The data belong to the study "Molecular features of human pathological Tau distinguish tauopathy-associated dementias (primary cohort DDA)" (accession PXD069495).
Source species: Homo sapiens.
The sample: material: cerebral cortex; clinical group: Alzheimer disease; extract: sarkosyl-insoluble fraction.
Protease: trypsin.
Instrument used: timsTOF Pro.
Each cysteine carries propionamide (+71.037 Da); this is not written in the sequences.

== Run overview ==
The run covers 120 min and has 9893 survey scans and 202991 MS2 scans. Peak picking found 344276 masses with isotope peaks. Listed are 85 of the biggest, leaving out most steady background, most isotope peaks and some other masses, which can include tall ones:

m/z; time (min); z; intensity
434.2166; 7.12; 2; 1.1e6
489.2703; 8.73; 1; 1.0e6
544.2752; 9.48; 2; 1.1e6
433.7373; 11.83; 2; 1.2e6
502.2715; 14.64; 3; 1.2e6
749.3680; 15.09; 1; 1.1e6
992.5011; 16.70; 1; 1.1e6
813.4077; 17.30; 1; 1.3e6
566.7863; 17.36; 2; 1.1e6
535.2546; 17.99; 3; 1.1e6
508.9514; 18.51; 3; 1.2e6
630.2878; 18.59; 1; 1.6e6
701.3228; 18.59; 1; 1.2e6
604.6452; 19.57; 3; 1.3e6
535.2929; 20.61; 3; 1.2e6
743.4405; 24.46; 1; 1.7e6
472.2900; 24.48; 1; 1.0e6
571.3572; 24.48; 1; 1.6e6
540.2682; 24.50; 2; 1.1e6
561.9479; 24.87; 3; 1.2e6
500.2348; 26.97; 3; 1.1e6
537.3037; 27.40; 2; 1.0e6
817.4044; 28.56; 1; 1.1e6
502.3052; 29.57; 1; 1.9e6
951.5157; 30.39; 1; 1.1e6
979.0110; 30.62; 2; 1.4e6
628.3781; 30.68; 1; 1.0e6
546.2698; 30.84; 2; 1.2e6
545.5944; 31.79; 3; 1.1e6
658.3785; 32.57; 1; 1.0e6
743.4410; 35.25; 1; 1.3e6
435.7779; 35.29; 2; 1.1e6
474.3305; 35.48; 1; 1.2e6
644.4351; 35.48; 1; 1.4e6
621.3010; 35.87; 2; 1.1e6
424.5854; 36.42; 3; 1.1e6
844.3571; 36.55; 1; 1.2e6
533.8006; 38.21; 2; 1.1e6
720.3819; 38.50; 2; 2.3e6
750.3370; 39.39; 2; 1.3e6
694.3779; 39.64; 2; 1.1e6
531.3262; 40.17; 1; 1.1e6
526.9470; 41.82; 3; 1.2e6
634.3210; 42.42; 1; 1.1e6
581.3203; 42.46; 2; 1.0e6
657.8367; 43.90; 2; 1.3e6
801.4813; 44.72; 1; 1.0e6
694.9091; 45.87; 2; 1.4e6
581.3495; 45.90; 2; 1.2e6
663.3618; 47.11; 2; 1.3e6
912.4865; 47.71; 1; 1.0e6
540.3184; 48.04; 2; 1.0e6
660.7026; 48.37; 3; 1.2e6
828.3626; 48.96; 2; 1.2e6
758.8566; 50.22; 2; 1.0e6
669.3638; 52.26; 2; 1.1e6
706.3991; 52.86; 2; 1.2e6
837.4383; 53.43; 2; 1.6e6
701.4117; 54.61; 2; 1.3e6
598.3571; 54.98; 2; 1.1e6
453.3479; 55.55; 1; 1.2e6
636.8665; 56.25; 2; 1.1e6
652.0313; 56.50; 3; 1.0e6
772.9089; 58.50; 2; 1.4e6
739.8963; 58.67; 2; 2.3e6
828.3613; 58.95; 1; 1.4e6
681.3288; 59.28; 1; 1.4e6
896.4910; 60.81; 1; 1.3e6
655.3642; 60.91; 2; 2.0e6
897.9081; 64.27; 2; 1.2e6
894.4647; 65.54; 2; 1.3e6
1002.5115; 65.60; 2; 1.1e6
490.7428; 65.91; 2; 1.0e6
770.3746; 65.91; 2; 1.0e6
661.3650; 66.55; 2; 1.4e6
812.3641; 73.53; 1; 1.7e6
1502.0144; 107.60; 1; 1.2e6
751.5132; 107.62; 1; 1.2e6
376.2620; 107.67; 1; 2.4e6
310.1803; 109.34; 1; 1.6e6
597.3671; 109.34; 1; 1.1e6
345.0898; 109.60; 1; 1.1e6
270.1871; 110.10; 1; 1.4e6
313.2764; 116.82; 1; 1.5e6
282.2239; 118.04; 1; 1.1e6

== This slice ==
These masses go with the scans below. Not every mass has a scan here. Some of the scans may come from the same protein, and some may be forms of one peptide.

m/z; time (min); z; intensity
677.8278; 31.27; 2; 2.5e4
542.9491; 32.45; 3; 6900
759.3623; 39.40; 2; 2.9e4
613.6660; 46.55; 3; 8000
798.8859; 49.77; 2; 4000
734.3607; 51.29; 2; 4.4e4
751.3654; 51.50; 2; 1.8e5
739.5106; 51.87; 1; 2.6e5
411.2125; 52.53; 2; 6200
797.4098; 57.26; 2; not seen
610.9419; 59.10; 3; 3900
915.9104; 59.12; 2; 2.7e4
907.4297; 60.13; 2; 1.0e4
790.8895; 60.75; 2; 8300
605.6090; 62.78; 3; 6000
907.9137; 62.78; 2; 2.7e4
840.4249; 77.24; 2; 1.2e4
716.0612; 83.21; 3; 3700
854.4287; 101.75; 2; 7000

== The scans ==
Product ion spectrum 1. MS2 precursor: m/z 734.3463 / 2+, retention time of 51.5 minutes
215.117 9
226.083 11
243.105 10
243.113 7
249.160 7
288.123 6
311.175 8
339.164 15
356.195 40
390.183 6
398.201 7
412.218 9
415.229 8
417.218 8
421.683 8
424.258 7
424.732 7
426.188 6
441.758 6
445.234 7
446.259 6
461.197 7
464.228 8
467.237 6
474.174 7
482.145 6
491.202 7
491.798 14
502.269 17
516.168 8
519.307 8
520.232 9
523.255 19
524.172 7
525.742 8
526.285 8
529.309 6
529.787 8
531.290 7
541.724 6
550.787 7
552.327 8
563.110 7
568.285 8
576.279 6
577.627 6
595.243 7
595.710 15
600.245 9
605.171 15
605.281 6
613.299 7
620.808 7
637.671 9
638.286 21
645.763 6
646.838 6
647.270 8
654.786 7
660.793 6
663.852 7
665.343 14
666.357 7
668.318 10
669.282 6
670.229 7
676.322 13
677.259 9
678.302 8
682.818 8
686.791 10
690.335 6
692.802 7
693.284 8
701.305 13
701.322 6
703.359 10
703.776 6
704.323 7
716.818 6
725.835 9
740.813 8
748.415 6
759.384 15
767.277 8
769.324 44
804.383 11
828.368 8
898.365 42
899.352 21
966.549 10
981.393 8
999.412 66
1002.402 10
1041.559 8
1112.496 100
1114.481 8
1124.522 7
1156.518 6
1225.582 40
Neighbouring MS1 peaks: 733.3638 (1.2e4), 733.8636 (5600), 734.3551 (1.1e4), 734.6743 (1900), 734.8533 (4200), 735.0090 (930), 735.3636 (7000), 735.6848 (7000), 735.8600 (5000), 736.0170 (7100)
Ion assignments:
215.117 → a2
226.083 → b2-NH3
339.164 → b3-NH3
356.195 → b3
491.202 → y9-H2O(2+)
523.255 → y5
613.299 → y11(2+)
638.286 → y6
668.318 → y12-H2O(2+)
725.835 → precursor-NH3(2+)
769.324 → y7
898.365 → y8
981.393 → y9-H2O
999.412 → y9
1112.496 → y10
1225.582 → y11
Possible peptides:
1) NQILTEMDGMSTK (secure, 99%)
From: Transitional endoplasmic reticulum ATPase (VCP, P55072)

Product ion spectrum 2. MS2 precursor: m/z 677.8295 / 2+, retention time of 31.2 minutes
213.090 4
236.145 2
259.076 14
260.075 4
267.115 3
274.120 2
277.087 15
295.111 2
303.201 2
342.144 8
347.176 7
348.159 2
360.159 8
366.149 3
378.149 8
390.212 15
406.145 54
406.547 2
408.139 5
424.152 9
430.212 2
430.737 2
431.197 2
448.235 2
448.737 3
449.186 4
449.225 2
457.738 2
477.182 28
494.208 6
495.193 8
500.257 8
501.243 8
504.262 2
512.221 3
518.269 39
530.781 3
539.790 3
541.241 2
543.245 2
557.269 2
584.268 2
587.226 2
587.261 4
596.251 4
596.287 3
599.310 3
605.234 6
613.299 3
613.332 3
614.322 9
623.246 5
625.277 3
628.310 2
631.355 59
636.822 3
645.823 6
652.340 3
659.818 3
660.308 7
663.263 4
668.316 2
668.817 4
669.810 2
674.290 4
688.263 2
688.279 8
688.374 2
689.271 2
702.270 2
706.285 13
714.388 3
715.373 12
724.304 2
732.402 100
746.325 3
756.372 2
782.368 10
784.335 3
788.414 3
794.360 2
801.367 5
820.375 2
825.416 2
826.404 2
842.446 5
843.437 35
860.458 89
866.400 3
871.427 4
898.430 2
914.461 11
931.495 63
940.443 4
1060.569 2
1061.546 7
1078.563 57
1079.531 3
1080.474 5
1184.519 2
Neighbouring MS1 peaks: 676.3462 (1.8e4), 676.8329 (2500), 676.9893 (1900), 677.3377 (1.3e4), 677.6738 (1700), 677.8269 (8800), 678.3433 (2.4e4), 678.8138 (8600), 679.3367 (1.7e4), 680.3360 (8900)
Ion assignments:
213.090 → b2-CH4SO
259.076 → b2-H2O
267.115 → M[Oxidation]F-CO internal
277.087 → b2
295.111 → M[Oxidation]F internal
360.159 → b3-CH4SO
366.149 → M[Oxidation]FA internal
390.212 → y3
406.145 → b3-H2O
424.152 → b3
430.737 → y7(2+)
431.197 → b4-CH4SO
457.738 → y8-NH3(2+)
477.182 → b4-H2O
494.208 → M[Oxidation]FAQ internal
495.193 → b4
500.257 → y4-H2O
501.243 → y4-NH3
518.269 → y4
530.781 → y9-H2O(2+)
539.790 → y9(2+)
605.234 → b5-H2O
613.299 → y10(2+)
613.332 → y5-H2O
614.322 → y5-NH3
623.246 → b5
631.355 → y5
645.823 → precursor-CH4SO(2+)
668.817 → precursor-H2O(2+)
706.285 → b6-H2O
714.388 → y6-H2O
715.373 → y6-NH3
724.304 → b6
732.402 → y6
842.446 → y7-H2O
843.437 → y7-NH3
860.458 → y7
914.461 → y8-NH3
931.495 → y8
1060.569 → y9-H2O
1061.546 → y9-NH3
1078.563 → y9
Possible peptides:
1) EM[Oxidation]FAQTLQQSR (secure, 99%)
From: Transitional endoplasmic reticulum ATPase (VCP, P55072)

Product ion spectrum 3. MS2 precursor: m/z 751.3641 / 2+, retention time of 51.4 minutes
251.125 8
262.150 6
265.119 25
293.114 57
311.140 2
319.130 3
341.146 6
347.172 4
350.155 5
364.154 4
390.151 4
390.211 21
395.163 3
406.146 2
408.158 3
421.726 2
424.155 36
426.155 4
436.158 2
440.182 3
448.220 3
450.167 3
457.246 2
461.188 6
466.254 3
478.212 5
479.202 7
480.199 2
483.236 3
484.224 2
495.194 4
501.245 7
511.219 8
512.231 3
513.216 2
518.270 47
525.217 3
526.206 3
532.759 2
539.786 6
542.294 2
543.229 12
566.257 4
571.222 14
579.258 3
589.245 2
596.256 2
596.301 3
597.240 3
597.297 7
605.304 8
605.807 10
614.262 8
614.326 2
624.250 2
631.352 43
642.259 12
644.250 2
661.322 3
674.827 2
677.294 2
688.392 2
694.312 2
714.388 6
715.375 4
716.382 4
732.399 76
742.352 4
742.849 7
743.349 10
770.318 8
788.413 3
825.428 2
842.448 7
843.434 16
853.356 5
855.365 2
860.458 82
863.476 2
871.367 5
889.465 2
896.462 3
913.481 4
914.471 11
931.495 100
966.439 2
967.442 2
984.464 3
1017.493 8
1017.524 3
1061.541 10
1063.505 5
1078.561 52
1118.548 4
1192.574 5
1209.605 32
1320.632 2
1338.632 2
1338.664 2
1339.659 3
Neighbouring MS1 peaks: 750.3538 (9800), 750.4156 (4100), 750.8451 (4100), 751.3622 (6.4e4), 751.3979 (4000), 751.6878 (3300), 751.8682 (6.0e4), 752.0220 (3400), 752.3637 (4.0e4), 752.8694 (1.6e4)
Against scan 2, this peptide measures about 147.07 Da heavier. The peaks in common include scan 2's y3, y4, y5, y6, y7, y8, y9 and y9(2+). Shifted by that mass: scan 2's b2 to 424.155 (b3 here), b3 to 571.222 (b4 here), b4 to 642.259 (b5 here), b5 to 770.318 (b6 here), b6 to 871.367 (b7 here).
Ion assignments:
262.150 → y2
265.119 → a2
293.114 → b2
347.172 → FAQ internal
350.155 → MFA internal
390.151 → EMF-H2O internal
390.211 → y3
406.146 → b3-H2O
408.158 → EMF internal
421.726 → y7-H2O(2+)
424.155 → b3
448.220 → FAQT internal
457.246 → y8-H2O(2+)
466.254 → y8(2+)
478.212 → MFAQ internal
501.245 → y4-NH3
518.270 → y4
539.786 → y9(2+)
543.229 → a4
571.222 → b4
596.301 → y10-H2O(2+)
605.304 → y10(2+)
605.807 → y10(2+) isotope
614.262 → a5
614.326 → y5-NH3
624.250 → b5-H2O
631.352 → y5
642.259 → b5
661.322 → y11-NH3(2+)
714.388 → y6-H2O
715.375 → y6-NH3
732.399 → y6
742.352 → precursor-H2O(2+)
742.849 → precursor-NH3(2+)
743.349 → precursor-NH3(2+) isotope
770.318 → b6
842.448 → y7-H2O
843.434 → y7-NH3
853.356 → b7-H2O
860.458 → y7
871.367 → b7
913.481 → y8-H2O
914.471 → y8-NH3
931.495 → y8
966.439 → b8-H2O
967.442 → b8-H2O isotope
1061.541 → y9-NH3
1078.561 → y9
1192.574 → y10-NH3
1209.605 → y10
1320.632 → y11-H2O
1338.632 → y11
Possible peptides:
1) YEMFAQTLQQSR (secure, 99%)
From: Transitional endoplasmic reticulum ATPase (VCP, P55072)

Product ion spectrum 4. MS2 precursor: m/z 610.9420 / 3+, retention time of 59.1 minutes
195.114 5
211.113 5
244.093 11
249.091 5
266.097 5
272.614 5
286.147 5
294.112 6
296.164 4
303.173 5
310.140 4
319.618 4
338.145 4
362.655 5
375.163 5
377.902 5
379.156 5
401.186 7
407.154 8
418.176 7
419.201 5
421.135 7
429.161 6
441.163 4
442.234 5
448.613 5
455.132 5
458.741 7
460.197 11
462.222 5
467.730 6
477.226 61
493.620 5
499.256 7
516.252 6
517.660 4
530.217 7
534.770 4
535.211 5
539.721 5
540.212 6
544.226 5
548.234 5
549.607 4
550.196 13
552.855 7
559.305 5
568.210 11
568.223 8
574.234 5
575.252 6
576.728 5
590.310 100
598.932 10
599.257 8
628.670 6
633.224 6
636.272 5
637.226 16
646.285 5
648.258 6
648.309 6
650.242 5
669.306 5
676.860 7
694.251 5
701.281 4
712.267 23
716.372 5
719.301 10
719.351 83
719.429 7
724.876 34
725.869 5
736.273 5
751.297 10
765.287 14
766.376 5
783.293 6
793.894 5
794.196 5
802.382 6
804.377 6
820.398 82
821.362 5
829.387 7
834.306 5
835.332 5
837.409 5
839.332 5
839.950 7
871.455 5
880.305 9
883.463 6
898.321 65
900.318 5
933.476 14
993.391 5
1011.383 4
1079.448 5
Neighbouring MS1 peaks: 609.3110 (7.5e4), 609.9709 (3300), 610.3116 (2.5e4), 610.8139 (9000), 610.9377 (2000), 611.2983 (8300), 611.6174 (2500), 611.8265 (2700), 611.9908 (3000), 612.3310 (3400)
Ion assignments:
244.093 → GAD internal
249.091 → b2
286.147 → y2-NH3
303.173 → y2
407.154 → N[Deamidated]GFS internal
421.135 → b4
460.197 → y3-NH3
477.226 → y3
516.252 → y8-NH3(2+)
540.212 → a5
550.196 → b5-H2O
568.210 → b5
590.310 → y4
637.226 → b6-H2O
648.258 → b7-CH4SO
694.251 → b7-H2O
712.267 → b7
719.301 → b8-CH4SO
719.351 → y5
765.287 → b8-H2O
783.293 → b8
802.382 → y6-H2O
820.398 → y6
880.305 → b9-H2O
898.321 → b9
933.476 → y7
993.391 → b10-H2O
Possible peptides:
1) M[Oxidation]TN[Deamidated]GFSGADLTEICQR (probable, 95%)
From: Transitional endoplasmic reticulum ATPase (VCP, P55072)

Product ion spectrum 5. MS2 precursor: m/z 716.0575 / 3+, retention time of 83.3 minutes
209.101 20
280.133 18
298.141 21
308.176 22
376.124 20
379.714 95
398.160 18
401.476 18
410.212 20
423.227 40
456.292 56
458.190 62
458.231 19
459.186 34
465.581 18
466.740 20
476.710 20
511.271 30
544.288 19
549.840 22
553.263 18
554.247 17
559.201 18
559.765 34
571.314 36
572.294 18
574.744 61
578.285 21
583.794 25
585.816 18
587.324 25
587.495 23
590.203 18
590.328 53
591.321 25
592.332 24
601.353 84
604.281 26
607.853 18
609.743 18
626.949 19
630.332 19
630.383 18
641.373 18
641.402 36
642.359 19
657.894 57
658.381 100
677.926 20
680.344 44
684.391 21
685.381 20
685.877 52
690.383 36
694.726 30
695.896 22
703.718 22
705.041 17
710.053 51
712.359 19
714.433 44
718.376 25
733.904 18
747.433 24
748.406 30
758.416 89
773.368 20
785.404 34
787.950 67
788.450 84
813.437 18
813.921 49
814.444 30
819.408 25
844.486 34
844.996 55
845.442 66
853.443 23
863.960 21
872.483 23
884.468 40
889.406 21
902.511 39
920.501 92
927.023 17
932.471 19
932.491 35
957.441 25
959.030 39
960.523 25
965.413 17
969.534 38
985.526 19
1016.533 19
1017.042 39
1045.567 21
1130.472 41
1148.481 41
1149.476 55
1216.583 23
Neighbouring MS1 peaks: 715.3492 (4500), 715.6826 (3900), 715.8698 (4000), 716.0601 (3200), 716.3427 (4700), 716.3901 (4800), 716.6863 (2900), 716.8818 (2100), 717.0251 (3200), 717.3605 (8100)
Ion assignments:
209.101 → b2
308.176 → b3
456.292 → y4
571.314 → y5
684.391 → y6
710.053 → precursor-H2O(3+)
748.406 → y14(2+)
813.921 → y15(2+)
960.523 → y18-H2O(2+)
969.534 → y18(2+)
Possible peptides:
1) AHVIVMAATNRPNSIDPALR (probable, 90%)
From: Transitional endoplasmic reticulum ATPase (VCP, P55072)

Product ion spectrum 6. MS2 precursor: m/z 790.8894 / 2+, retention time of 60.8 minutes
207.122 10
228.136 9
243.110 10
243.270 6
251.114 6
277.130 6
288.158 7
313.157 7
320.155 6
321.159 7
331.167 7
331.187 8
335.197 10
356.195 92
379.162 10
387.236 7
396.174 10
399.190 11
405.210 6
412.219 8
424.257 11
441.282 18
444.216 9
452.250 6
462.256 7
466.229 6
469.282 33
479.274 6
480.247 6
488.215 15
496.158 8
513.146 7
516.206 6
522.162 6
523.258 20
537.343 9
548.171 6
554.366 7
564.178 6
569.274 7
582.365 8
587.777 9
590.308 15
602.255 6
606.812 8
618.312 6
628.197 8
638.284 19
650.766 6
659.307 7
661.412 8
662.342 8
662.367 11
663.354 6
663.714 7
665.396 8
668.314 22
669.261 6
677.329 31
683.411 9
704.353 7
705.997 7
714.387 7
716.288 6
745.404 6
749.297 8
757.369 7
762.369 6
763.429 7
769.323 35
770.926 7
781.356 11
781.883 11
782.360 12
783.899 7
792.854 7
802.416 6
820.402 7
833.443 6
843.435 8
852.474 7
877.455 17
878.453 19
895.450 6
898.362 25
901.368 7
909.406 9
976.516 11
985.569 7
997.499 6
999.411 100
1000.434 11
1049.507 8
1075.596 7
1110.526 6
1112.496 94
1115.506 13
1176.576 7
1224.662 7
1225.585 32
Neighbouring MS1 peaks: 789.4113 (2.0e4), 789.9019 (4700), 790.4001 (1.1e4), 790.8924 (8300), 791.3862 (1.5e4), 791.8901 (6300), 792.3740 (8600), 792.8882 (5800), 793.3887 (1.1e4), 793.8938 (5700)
Against scan 1, the neutral mass is about 113.09 Da heavier. Recurring here: scan 1's y5, y6, y7, y8, y9, y10 and y11. Shifted by that mass: scan 1's b3 to 469.282 (b4 here).
Ion assignments:
228.136 → b2
243.110 → NQ internal
335.197 → y3
356.195 → b3
441.282 → a4
452.250 → b4-NH3
466.229 → y4
469.282 → b4
523.258 → y5
554.366 → a5
582.365 → b5
638.284 → y6
665.396 → b6-H2O
668.314 → y12-H2O(2+)
677.329 → y12(2+)
683.411 → b6
769.323 → y7
781.883 → precursor-H2O(2+)
782.360 → precursor-NH3(2+)
898.362 → y8
999.411 → y9
1112.496 → y10
1225.585 → y11
Possible peptides:
1) INQILTEMDGMSTK (secure, 99%)
From: Transitional endoplasmic reticulum ATPase (VCP, P55072)

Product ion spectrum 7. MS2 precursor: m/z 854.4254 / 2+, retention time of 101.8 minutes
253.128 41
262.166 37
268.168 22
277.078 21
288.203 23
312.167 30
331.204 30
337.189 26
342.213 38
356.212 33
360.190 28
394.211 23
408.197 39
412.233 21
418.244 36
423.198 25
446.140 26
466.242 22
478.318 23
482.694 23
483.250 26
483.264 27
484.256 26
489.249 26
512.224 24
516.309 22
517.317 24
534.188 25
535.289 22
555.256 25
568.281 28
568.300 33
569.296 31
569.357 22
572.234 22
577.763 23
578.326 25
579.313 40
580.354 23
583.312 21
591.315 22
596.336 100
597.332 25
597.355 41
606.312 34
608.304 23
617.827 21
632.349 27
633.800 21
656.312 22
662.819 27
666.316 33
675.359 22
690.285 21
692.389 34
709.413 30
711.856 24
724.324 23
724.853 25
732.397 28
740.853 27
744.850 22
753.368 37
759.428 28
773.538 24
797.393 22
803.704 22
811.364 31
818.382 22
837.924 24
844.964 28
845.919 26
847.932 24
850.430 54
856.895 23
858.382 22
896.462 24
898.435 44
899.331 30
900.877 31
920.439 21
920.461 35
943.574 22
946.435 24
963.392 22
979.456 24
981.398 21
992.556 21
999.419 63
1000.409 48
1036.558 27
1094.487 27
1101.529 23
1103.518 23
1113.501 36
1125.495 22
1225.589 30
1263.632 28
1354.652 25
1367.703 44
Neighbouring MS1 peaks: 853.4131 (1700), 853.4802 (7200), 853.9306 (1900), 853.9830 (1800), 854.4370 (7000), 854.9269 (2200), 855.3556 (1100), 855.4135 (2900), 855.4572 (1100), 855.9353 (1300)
Ion assignments: nothing assigned
Possible peptides: no confident match

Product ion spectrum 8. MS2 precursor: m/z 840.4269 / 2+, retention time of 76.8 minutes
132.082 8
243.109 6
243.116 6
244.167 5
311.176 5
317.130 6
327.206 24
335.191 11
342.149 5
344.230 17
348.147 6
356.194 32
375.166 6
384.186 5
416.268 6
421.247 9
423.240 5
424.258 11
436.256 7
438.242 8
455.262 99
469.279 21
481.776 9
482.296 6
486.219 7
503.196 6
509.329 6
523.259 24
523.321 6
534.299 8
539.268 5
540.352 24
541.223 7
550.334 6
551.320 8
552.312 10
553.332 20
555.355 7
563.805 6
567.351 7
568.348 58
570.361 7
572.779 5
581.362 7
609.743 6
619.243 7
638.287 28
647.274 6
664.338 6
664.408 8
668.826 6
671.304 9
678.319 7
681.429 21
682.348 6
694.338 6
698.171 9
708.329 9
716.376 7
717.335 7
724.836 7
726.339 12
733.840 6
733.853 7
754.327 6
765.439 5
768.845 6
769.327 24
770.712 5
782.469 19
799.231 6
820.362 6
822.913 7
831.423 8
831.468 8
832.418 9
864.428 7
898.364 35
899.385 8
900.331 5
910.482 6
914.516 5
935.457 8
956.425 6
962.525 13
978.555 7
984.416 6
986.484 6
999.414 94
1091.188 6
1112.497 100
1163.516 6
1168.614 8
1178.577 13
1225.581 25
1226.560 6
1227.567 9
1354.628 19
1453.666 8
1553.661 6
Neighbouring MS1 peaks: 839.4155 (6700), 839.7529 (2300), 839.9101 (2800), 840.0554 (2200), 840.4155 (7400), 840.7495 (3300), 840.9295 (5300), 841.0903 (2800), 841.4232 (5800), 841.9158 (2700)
Compared with scan 6, the neutral mass is about 99.08 Da heavier. Shared peaks include scan 6's y3, y5, y6, y7, y8, y9, y10 and y11. Moved by the same mass: that scan's b2 to 327.206 (b3 here), b3 to 455.262 (b4 here), b4 to 568.348 (b5 here), b5 to 681.429 (b6 here), b6 to 782.469 (b7 here).
Ion assignments:
243.109 → NQ internal
327.206 → b3
335.191 → y3
356.194 → INQ internal
438.242 → b4-NH3
455.262 → b4
469.279 → INQI internal
523.259 → y5
540.352 → a5
550.334 → b5-H2O
551.320 → b5-NH3
568.348 → b5
638.287 → y6
664.408 → b6-NH3
681.429 → b6
765.439 → b7-NH3
769.327 → y7
782.469 → b7
831.423 → precursor-H2O(2+)
898.364 → y8
999.414 → y9
1112.497 → y10
1225.581 → y11
Possible peptides:
1) VINQILTEMDGMSTK (secure, 99%)
From: Transitional endoplasmic reticulum ATPase (VCP, P55072)

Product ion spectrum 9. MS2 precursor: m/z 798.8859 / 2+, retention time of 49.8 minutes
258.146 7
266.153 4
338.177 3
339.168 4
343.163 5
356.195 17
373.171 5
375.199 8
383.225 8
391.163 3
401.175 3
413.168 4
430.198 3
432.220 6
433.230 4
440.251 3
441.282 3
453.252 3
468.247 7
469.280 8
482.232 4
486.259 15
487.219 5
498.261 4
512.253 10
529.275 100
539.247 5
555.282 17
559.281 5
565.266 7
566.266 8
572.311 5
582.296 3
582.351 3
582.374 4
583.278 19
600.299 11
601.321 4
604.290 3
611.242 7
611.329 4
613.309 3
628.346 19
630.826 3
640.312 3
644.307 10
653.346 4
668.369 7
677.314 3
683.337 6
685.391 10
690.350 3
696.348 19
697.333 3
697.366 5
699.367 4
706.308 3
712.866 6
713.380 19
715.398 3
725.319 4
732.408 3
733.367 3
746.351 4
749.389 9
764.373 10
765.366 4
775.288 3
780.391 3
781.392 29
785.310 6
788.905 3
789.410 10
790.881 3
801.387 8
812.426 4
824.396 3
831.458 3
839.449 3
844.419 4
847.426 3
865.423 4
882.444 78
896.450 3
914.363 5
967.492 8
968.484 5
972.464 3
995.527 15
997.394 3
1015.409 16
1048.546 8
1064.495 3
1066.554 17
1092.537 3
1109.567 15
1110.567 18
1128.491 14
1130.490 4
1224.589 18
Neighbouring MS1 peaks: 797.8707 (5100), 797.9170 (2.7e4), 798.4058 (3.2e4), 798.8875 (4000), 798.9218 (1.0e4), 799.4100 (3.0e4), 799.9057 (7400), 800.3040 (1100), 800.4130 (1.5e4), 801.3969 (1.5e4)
Relative to scan 6, this peptide measures about 15.99 Da heavier. Recurring here: that scan's b3, b4 and b5. Moved by the same mass: scan 6's y4 to 482.232, y5 to 539.247, y7 to 785.310, y8 to 914.363, y9 to 1015.409.
Ion assignments:
338.177 → b3-H2O
339.168 → b3-NH3
356.195 → b3
441.282 → a4
469.280 → b4
482.232 → y4
539.247 → y5
582.351 → b5
785.310 → y7
914.363 → y8
997.394 → y9-H2O
1015.409 → y9
1064.495 → y10-CH4SO
1128.491 → y10
Possible peptides:
1) INQILTEMDGM[Oxidation]STK (probable, 85%)
2) other (outside chance, 15%)
From: Transitional endoplasmic reticulum ATPase (VCP, P55072)

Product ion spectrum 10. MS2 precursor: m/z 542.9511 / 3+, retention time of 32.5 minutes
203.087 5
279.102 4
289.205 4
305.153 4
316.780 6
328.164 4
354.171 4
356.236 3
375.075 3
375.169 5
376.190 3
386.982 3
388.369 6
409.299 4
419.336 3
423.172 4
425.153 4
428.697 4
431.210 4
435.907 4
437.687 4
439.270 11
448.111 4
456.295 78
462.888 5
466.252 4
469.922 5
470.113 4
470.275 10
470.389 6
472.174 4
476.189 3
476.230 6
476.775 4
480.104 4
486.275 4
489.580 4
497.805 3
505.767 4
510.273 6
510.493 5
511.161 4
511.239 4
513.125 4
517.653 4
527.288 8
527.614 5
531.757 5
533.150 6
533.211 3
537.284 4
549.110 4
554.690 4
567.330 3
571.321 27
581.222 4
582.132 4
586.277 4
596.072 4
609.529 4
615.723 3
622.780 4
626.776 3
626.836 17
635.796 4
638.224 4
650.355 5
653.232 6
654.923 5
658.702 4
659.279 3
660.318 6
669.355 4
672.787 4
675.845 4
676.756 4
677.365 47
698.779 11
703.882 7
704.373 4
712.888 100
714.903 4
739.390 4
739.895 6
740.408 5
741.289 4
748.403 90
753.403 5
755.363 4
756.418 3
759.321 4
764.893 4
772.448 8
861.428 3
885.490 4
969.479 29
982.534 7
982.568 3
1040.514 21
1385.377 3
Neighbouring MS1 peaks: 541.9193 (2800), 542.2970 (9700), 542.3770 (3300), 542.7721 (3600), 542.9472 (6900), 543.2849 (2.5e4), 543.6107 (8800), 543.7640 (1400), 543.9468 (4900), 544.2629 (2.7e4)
Relative to scan 5, the neutral mass is about 519.32 Da lighter. The peaks in common include scan 5's y4, y5 and y14(2+).
Ion assignments:
203.087 → b2
375.169 → b4
439.270 → y4-NH3
456.295 → y4
537.284 → precursor-NH3(3+)
571.321 → y5
586.277 → b11(2+)
626.836 → y11(2+)
677.365 → y12(2+)
703.882 → y13-H2O(2+)
704.373 → y13-NH3(2+)
712.888 → y13(2+)
739.390 → y14-H2O(2+)
739.895 → y14-NH3(2+)
748.403 → y14(2+)
885.490 → y8
982.534 → y9
Possible peptides:
1) MAATNRPNSIDPALR (secure, 99%)
From: Transitional endoplasmic reticulum ATPase (VCP, P55072)

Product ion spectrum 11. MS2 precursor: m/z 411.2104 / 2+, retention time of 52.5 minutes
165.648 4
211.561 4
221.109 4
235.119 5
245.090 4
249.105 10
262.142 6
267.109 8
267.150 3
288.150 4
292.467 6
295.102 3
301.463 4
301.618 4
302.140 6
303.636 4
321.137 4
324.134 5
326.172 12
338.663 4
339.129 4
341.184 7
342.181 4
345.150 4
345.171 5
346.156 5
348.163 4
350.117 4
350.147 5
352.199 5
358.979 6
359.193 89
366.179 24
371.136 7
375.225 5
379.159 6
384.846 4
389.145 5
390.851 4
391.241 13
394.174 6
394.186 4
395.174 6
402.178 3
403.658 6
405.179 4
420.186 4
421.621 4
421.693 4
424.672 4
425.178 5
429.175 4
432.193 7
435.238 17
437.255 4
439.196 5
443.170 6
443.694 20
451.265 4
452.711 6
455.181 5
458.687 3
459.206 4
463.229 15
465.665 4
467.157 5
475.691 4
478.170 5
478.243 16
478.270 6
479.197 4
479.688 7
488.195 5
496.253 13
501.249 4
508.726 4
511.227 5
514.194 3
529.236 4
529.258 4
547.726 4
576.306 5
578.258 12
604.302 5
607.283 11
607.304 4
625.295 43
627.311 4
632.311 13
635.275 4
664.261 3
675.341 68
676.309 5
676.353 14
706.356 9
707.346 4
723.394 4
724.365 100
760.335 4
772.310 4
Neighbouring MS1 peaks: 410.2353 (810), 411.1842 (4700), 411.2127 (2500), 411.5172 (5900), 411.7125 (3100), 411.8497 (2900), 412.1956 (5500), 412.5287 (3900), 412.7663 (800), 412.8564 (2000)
Ion assignments:
262.142 → y2
326.172 → b3
341.184 → y3-H2O
350.147 → HPD internal
359.193 → y3
366.179 → VEH internal
435.238 → a4
463.229 → b4
478.243 → y4-H2O
496.253 → y4
607.283 → y5-H2O
625.295 → y5
706.356 → y6-H2O
724.365 → y6
Possible peptides:
1) PVEHPDK (secure, 99%)
From: Transitional endoplasmic reticulum ATPase (VCP, P55072)

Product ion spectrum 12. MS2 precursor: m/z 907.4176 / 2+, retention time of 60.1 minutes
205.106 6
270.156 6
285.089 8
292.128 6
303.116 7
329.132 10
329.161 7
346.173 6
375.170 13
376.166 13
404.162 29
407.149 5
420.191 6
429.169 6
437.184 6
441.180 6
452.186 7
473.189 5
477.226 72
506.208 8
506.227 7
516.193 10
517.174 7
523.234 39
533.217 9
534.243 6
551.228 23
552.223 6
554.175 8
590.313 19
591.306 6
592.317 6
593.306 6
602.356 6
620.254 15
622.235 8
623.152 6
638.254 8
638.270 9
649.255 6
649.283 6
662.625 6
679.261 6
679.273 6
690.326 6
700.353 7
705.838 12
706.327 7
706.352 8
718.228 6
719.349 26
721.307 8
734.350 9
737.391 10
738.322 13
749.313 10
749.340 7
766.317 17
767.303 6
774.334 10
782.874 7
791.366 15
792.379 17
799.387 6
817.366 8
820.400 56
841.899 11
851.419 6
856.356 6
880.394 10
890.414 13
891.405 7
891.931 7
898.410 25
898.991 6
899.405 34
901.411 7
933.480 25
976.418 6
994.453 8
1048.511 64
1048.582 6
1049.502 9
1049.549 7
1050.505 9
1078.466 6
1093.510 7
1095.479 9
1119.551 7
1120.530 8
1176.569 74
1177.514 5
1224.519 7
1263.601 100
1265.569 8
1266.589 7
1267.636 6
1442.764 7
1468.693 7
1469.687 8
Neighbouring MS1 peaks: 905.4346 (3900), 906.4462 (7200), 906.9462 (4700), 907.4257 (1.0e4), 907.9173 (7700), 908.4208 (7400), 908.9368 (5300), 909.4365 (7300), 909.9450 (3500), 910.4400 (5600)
Relative to scan 4, the neutral mass is about 16.98 Da lighter. Shared peaks include scan 4's y3, y4, y5, y6 and y7. Shifted by that mass: that scan's b4 to 404.162, b5 to 551.228, b8 to 766.317.
Ion assignments:
292.128 → GFS internal
329.132 → b3-H2O
376.166 → a4
404.162 → b4
420.191 → TNGF internal
477.226 → y3
523.234 → a5
533.217 → b5-H2O
551.228 → b5
590.313 → y4
620.254 → b6-H2O
638.254 → b6
705.838 → y12(2+)
719.349 → y5
734.350 → y13(2+)
738.322 → a8
766.317 → b8
791.366 → y14(2+)
820.400 → y6
841.899 → y15(2+)
898.410 → precursor-H2O(2+)
933.480 → y7
976.418 → b10-H2O
1048.511 → y8
1078.466 → b11-NH3
1095.479 → b11
1119.551 → y9
1176.569 → y10
1224.519 → b12
1263.601 → y11
Possible peptides:
1) MTNGFSGADLTEICQR (secure, 99%)
From: Transitional endoplasmic reticulum ATPase (VCP, P55072)

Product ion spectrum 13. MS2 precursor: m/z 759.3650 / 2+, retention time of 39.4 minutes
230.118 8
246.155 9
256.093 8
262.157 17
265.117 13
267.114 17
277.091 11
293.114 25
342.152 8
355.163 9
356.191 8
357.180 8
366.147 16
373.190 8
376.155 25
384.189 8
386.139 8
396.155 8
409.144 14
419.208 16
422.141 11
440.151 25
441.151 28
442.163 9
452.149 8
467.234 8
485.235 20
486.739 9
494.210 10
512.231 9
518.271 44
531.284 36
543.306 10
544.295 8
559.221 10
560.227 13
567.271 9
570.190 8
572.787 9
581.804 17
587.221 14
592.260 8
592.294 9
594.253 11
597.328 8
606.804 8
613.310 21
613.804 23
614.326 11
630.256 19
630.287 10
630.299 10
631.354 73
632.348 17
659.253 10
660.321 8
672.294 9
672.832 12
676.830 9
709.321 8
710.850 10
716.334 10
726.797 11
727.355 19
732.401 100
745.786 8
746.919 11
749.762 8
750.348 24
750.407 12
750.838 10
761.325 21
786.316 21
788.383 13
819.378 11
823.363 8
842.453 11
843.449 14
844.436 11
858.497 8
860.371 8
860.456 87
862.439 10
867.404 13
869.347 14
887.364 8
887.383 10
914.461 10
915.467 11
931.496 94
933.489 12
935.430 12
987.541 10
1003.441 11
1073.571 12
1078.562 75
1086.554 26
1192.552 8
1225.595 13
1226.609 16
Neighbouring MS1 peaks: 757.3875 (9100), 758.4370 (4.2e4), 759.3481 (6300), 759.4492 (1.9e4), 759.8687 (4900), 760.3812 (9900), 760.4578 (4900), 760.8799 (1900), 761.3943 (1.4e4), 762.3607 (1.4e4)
Against scan 3, the neutral mass is about 16.00 Da heavier. Recurring here: scan 3's b2, y4, y5, y6, y7, y8 and y9. Shifted by that mass: that scan's b3 to 440.151, b4 to 587.221, b6 to 786.316, b7 to 887.364, y10 to 1225.595.
Ion assignments:
265.117 → a2
293.114 → b2
366.147 → M[Oxidation]FA internal
373.190 → y3-NH3
376.155 → b3-CH4SO
422.141 → b3-H2O
440.151 → b3
494.210 → M[Oxidation]FAQ internal
518.271 → y4
559.221 → a4
587.221 → b4
594.253 → b5-CH4SO
613.310 → y10(2+)
614.326 → y5-NH3
631.354 → y5
727.355 → precursor-CH4SO(2+)
732.401 → y6
750.348 → precursor-H2O(2+)
750.838 → precursor-NH3(2+)
786.316 → b6
823.363 → b7-CH4SO
842.453 → y7-H2O
860.456 → y7
869.347 → b7-H2O
887.364 → b7
914.461 → y8-NH3
915.467 → y8-NH3 isotope
931.496 → y8
1078.562 → y9
1225.595 → y10
Possible peptides:
1) YEM[Oxidation]FAQTLQQSR (secure, 99%)
From: Transitional endoplasmic reticulum ATPase (VCP, P55072)

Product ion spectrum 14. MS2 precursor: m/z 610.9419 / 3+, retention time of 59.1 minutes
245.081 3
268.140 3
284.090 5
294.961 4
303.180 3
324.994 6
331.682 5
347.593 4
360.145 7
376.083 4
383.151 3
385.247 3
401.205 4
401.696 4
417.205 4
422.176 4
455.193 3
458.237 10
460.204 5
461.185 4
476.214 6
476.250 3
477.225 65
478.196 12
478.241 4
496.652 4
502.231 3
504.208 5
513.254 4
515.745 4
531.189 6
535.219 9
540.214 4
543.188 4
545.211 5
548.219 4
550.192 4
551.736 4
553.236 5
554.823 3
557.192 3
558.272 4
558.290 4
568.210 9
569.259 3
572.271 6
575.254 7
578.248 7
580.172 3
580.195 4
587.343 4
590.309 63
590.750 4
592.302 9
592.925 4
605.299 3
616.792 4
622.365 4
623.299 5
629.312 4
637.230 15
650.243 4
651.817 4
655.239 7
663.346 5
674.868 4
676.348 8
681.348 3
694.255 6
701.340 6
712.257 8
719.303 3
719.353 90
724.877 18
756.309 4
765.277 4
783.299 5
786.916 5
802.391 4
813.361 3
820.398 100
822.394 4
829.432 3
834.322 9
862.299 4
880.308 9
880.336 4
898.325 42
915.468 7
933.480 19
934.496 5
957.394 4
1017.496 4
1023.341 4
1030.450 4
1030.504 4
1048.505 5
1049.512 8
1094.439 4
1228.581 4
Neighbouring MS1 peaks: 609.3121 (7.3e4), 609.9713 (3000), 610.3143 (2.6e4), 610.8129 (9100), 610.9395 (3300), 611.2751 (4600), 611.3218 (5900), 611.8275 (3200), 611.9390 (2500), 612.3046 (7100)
The same precursor as scan 4 and at about the same time. Recurring here: that scan's b8, b9, y2, y3, y4, y5, y6 and y7.
Ion assignments:
303.180 → y2
401.205 → ADLT internal
401.696 → y6-H2O(2+)
458.237 → y7-H2O(2+)
460.204 → y3-NH3
477.225 → y3
504.208 → b5-CH4SO
515.745 → y8-H2O(2+)
540.214 → a5
550.192 → b5-H2O
568.210 → b5
590.309 → y4
623.299 → y11-H2O(2+)
637.230 → b6-H2O
655.239 → b6
694.255 → b7-H2O
701.340 → y5-H2O
712.257 → b7
719.303 → b8-CH4SO
719.353 → y5
765.277 → b8-H2O
783.299 → b8
802.391 → y6-H2O
820.398 → y6
834.322 → b9-CH4SO
880.308 → b9-H2O
898.325 → b9
915.468 → y7-H2O
933.480 → y7
1030.504 → y8-H2O
1048.505 → y8
1094.439 → b11-H2O
Possible peptides:
1) M[Oxidation]TN[Deamidated]GFSGADLTEICQR (probable, 95%)
From: Transitional endoplasmic reticulum ATPase (VCP, P55072)

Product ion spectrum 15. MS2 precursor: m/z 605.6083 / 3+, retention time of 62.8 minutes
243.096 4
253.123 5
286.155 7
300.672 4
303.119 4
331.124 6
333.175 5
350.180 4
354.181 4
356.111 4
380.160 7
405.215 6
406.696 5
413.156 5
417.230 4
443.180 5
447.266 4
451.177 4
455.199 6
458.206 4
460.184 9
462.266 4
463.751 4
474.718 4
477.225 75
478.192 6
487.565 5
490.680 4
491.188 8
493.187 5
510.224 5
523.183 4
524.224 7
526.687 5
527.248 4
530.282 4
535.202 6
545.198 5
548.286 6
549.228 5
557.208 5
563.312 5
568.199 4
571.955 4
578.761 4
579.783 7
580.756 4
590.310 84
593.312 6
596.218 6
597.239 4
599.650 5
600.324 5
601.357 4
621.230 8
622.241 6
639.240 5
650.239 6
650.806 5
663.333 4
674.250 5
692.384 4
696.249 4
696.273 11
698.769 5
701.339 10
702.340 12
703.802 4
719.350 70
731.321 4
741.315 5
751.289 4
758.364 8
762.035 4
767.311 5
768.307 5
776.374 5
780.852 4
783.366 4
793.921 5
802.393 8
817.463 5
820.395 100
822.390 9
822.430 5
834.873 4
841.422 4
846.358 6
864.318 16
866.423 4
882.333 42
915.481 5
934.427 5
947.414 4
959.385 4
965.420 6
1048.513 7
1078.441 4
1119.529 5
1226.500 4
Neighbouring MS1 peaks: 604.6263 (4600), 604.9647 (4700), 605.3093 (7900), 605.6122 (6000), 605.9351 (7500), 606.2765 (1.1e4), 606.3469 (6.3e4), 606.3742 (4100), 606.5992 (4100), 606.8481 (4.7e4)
Against scan 12, the neutral mass is about 0.98 Da heavier. Recurring here: scan 12's y3, y4, y5, y6, y8 and y9. Shifted by that mass: scan 12's b6 to 639.240, b8 to 767.311.
Ion assignments:
286.155 → y2-NH3
331.124 → SGAD internal
477.225 → y3
579.783 → y10-H2O(2+)
590.310 → y4
621.230 → b6-H2O
639.240 → b6
696.273 → b7
701.339 → y5-H2O
719.350 → y5
767.311 → b8
802.393 → y6-H2O
820.395 → y6
864.318 → b9-H2O
882.333 → b9
915.481 → y7-H2O
1048.513 → y8
1078.441 → b11-H2O
1119.529 → y9
Possible peptides:
1) MTN[Deamidated]GFSGADLTEICQR (probable, 90%)
From: Transitional endoplasmic reticulum ATPase (VCP, P55072)

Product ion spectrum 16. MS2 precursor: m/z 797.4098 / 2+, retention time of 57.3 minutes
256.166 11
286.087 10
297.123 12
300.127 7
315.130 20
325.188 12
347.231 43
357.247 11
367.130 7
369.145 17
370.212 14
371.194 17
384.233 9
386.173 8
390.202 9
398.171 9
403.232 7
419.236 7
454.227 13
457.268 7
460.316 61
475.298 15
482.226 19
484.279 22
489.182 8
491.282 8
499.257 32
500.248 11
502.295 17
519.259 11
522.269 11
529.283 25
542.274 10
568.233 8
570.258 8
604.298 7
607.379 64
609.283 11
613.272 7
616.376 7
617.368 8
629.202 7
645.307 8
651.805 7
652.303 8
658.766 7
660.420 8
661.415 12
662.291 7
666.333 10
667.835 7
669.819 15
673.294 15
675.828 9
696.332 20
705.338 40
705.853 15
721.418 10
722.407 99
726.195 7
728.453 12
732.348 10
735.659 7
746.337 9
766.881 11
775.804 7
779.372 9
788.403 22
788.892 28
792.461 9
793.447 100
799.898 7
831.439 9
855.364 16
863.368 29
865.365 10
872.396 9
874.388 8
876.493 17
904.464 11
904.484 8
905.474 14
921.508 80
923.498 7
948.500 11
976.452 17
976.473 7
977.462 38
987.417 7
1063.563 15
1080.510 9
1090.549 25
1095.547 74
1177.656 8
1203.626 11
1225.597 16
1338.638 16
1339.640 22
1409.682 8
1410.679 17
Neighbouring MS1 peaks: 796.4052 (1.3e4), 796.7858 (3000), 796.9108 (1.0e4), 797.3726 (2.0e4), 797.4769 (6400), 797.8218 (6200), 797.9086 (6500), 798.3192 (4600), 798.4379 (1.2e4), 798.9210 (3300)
Ion assignments:
256.166 → b3
315.130 → ANE internal
347.231 → y3
370.212 → b4
460.316 → y4
482.226 → b5-NH3
499.257 → b5
604.298 → y10-NH3(2+)
607.379 → y5
645.307 → a6
669.819 → y11(2+)
673.294 → b6
696.332 → y12-H2O(2+)
705.338 → y12(2+)
722.407 → y6
788.403 → precursor-H2O(2+)
788.892 → precursor-NH3(2+)
793.447 → y7
855.364 → b8-NH3
872.396 → b8
904.484 → y8-NH3
921.508 → y8
987.417 → b9
1095.547 → y9
1338.638 → y11
1339.640 → y11 isotope
1409.682 → y12
Possible peptides:
1) AIANECQAN[Deamidated]FISIK (secure, 99%)
From: Transitional endoplasmic reticulum ATPase (VCP, P55072)

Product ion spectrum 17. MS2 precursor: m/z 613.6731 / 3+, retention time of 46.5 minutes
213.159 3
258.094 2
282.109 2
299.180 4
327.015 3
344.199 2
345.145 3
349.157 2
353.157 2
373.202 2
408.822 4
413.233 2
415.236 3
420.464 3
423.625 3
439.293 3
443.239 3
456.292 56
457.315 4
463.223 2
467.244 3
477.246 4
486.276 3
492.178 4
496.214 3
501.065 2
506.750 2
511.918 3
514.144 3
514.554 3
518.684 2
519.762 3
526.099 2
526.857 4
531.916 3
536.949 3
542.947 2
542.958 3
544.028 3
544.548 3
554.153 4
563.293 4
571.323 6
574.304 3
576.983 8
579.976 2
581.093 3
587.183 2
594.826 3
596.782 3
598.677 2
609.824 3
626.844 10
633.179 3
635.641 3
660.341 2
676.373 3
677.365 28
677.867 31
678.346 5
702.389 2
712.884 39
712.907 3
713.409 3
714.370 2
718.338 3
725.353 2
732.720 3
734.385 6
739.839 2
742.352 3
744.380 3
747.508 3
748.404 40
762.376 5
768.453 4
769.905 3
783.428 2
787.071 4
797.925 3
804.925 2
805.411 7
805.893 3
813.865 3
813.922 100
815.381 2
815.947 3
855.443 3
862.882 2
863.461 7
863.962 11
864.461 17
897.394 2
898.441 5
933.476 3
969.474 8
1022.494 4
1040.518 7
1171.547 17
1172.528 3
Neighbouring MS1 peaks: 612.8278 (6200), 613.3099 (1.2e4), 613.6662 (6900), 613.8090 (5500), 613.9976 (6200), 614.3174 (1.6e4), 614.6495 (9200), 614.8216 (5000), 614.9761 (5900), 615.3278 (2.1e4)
Compared with scan 10, the neutral mass is about 212.17 Da heavier. Recurring here: that scan's y4, y5, y11(2+), y12(2+), y13(2+) and y14(2+).
Ion assignments:
213.159 → b2
344.199 → b3
415.236 → b4
443.239 → y8(2+)
456.292 → y4
486.276 → b5
542.947 → y15(3+)
571.323 → y5
626.844 → y11(2+)
677.365 → y12(2+)
677.867 → y12(2+) isotope
712.884 → y13(2+)
748.404 → y14(2+)
804.925 → y15-H2O(2+)
805.411 → y15-NH3(2+)
813.922 → y15(2+)
863.461 → y16(2+)
863.962 → y16(2+) isotope
864.461 → y16(2+) 2nd isotope
Possible peptides:
1) IVMAATNRPNSIDPALR (secure, 99%)
From: Transitional endoplasmic reticulum ATPase (VCP, P55072)

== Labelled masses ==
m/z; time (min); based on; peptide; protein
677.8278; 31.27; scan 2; EM[Oxidation]FAQTLQQSR; VCP
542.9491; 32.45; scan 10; MAATNRPNSIDPALR; VCP
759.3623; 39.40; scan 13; YEM[Oxidation]FAQTLQQSR; VCP
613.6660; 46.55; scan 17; IVMAATNRPNSIDPALR; VCP
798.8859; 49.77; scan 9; INQILTEMDGM[Oxidation]STK; VCP
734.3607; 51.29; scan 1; NQILTEMDGMSTK; VCP
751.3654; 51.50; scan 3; YEMFAQTLQQSR; VCP
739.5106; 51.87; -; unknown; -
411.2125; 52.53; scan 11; PVEHPDK; VCP
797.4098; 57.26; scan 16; AIANECQAN[Deamidated]FISIK; VCP
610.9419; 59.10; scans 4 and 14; M[Oxidation]TN[Deamidated]GFSGADLTEICQR; VCP
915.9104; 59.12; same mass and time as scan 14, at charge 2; M[Oxidation]TN[Deamidated]GFSGADLTEICQR; VCP
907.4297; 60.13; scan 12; MTNGFSGADLTEICQR; VCP
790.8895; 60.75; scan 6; INQILTEMDGMSTK; VCP
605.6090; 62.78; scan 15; MTN[Deamidated]GFSGADLTEICQR; VCP
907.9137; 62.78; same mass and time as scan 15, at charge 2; MTN[Deamidated]GFSGADLTEICQR; VCP
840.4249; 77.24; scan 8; VINQILTEMDGMSTK; VCP
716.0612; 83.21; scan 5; AHVIVMAATNRPNSIDPALR; VCP
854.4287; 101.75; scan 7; unknown; -

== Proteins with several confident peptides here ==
- Scans 1, 2, 3, 4, 5, 6, 8, 9, 10, 11, 12, 13, 14, 15, 16 and 17: 11 peptides of Transitional endoplasmic reticulum ATPase (VCP, P55072). These scans cover residues 339-358, 496-502, 530-543, 600-614, 678-693 and 755-766 of its 806 residues.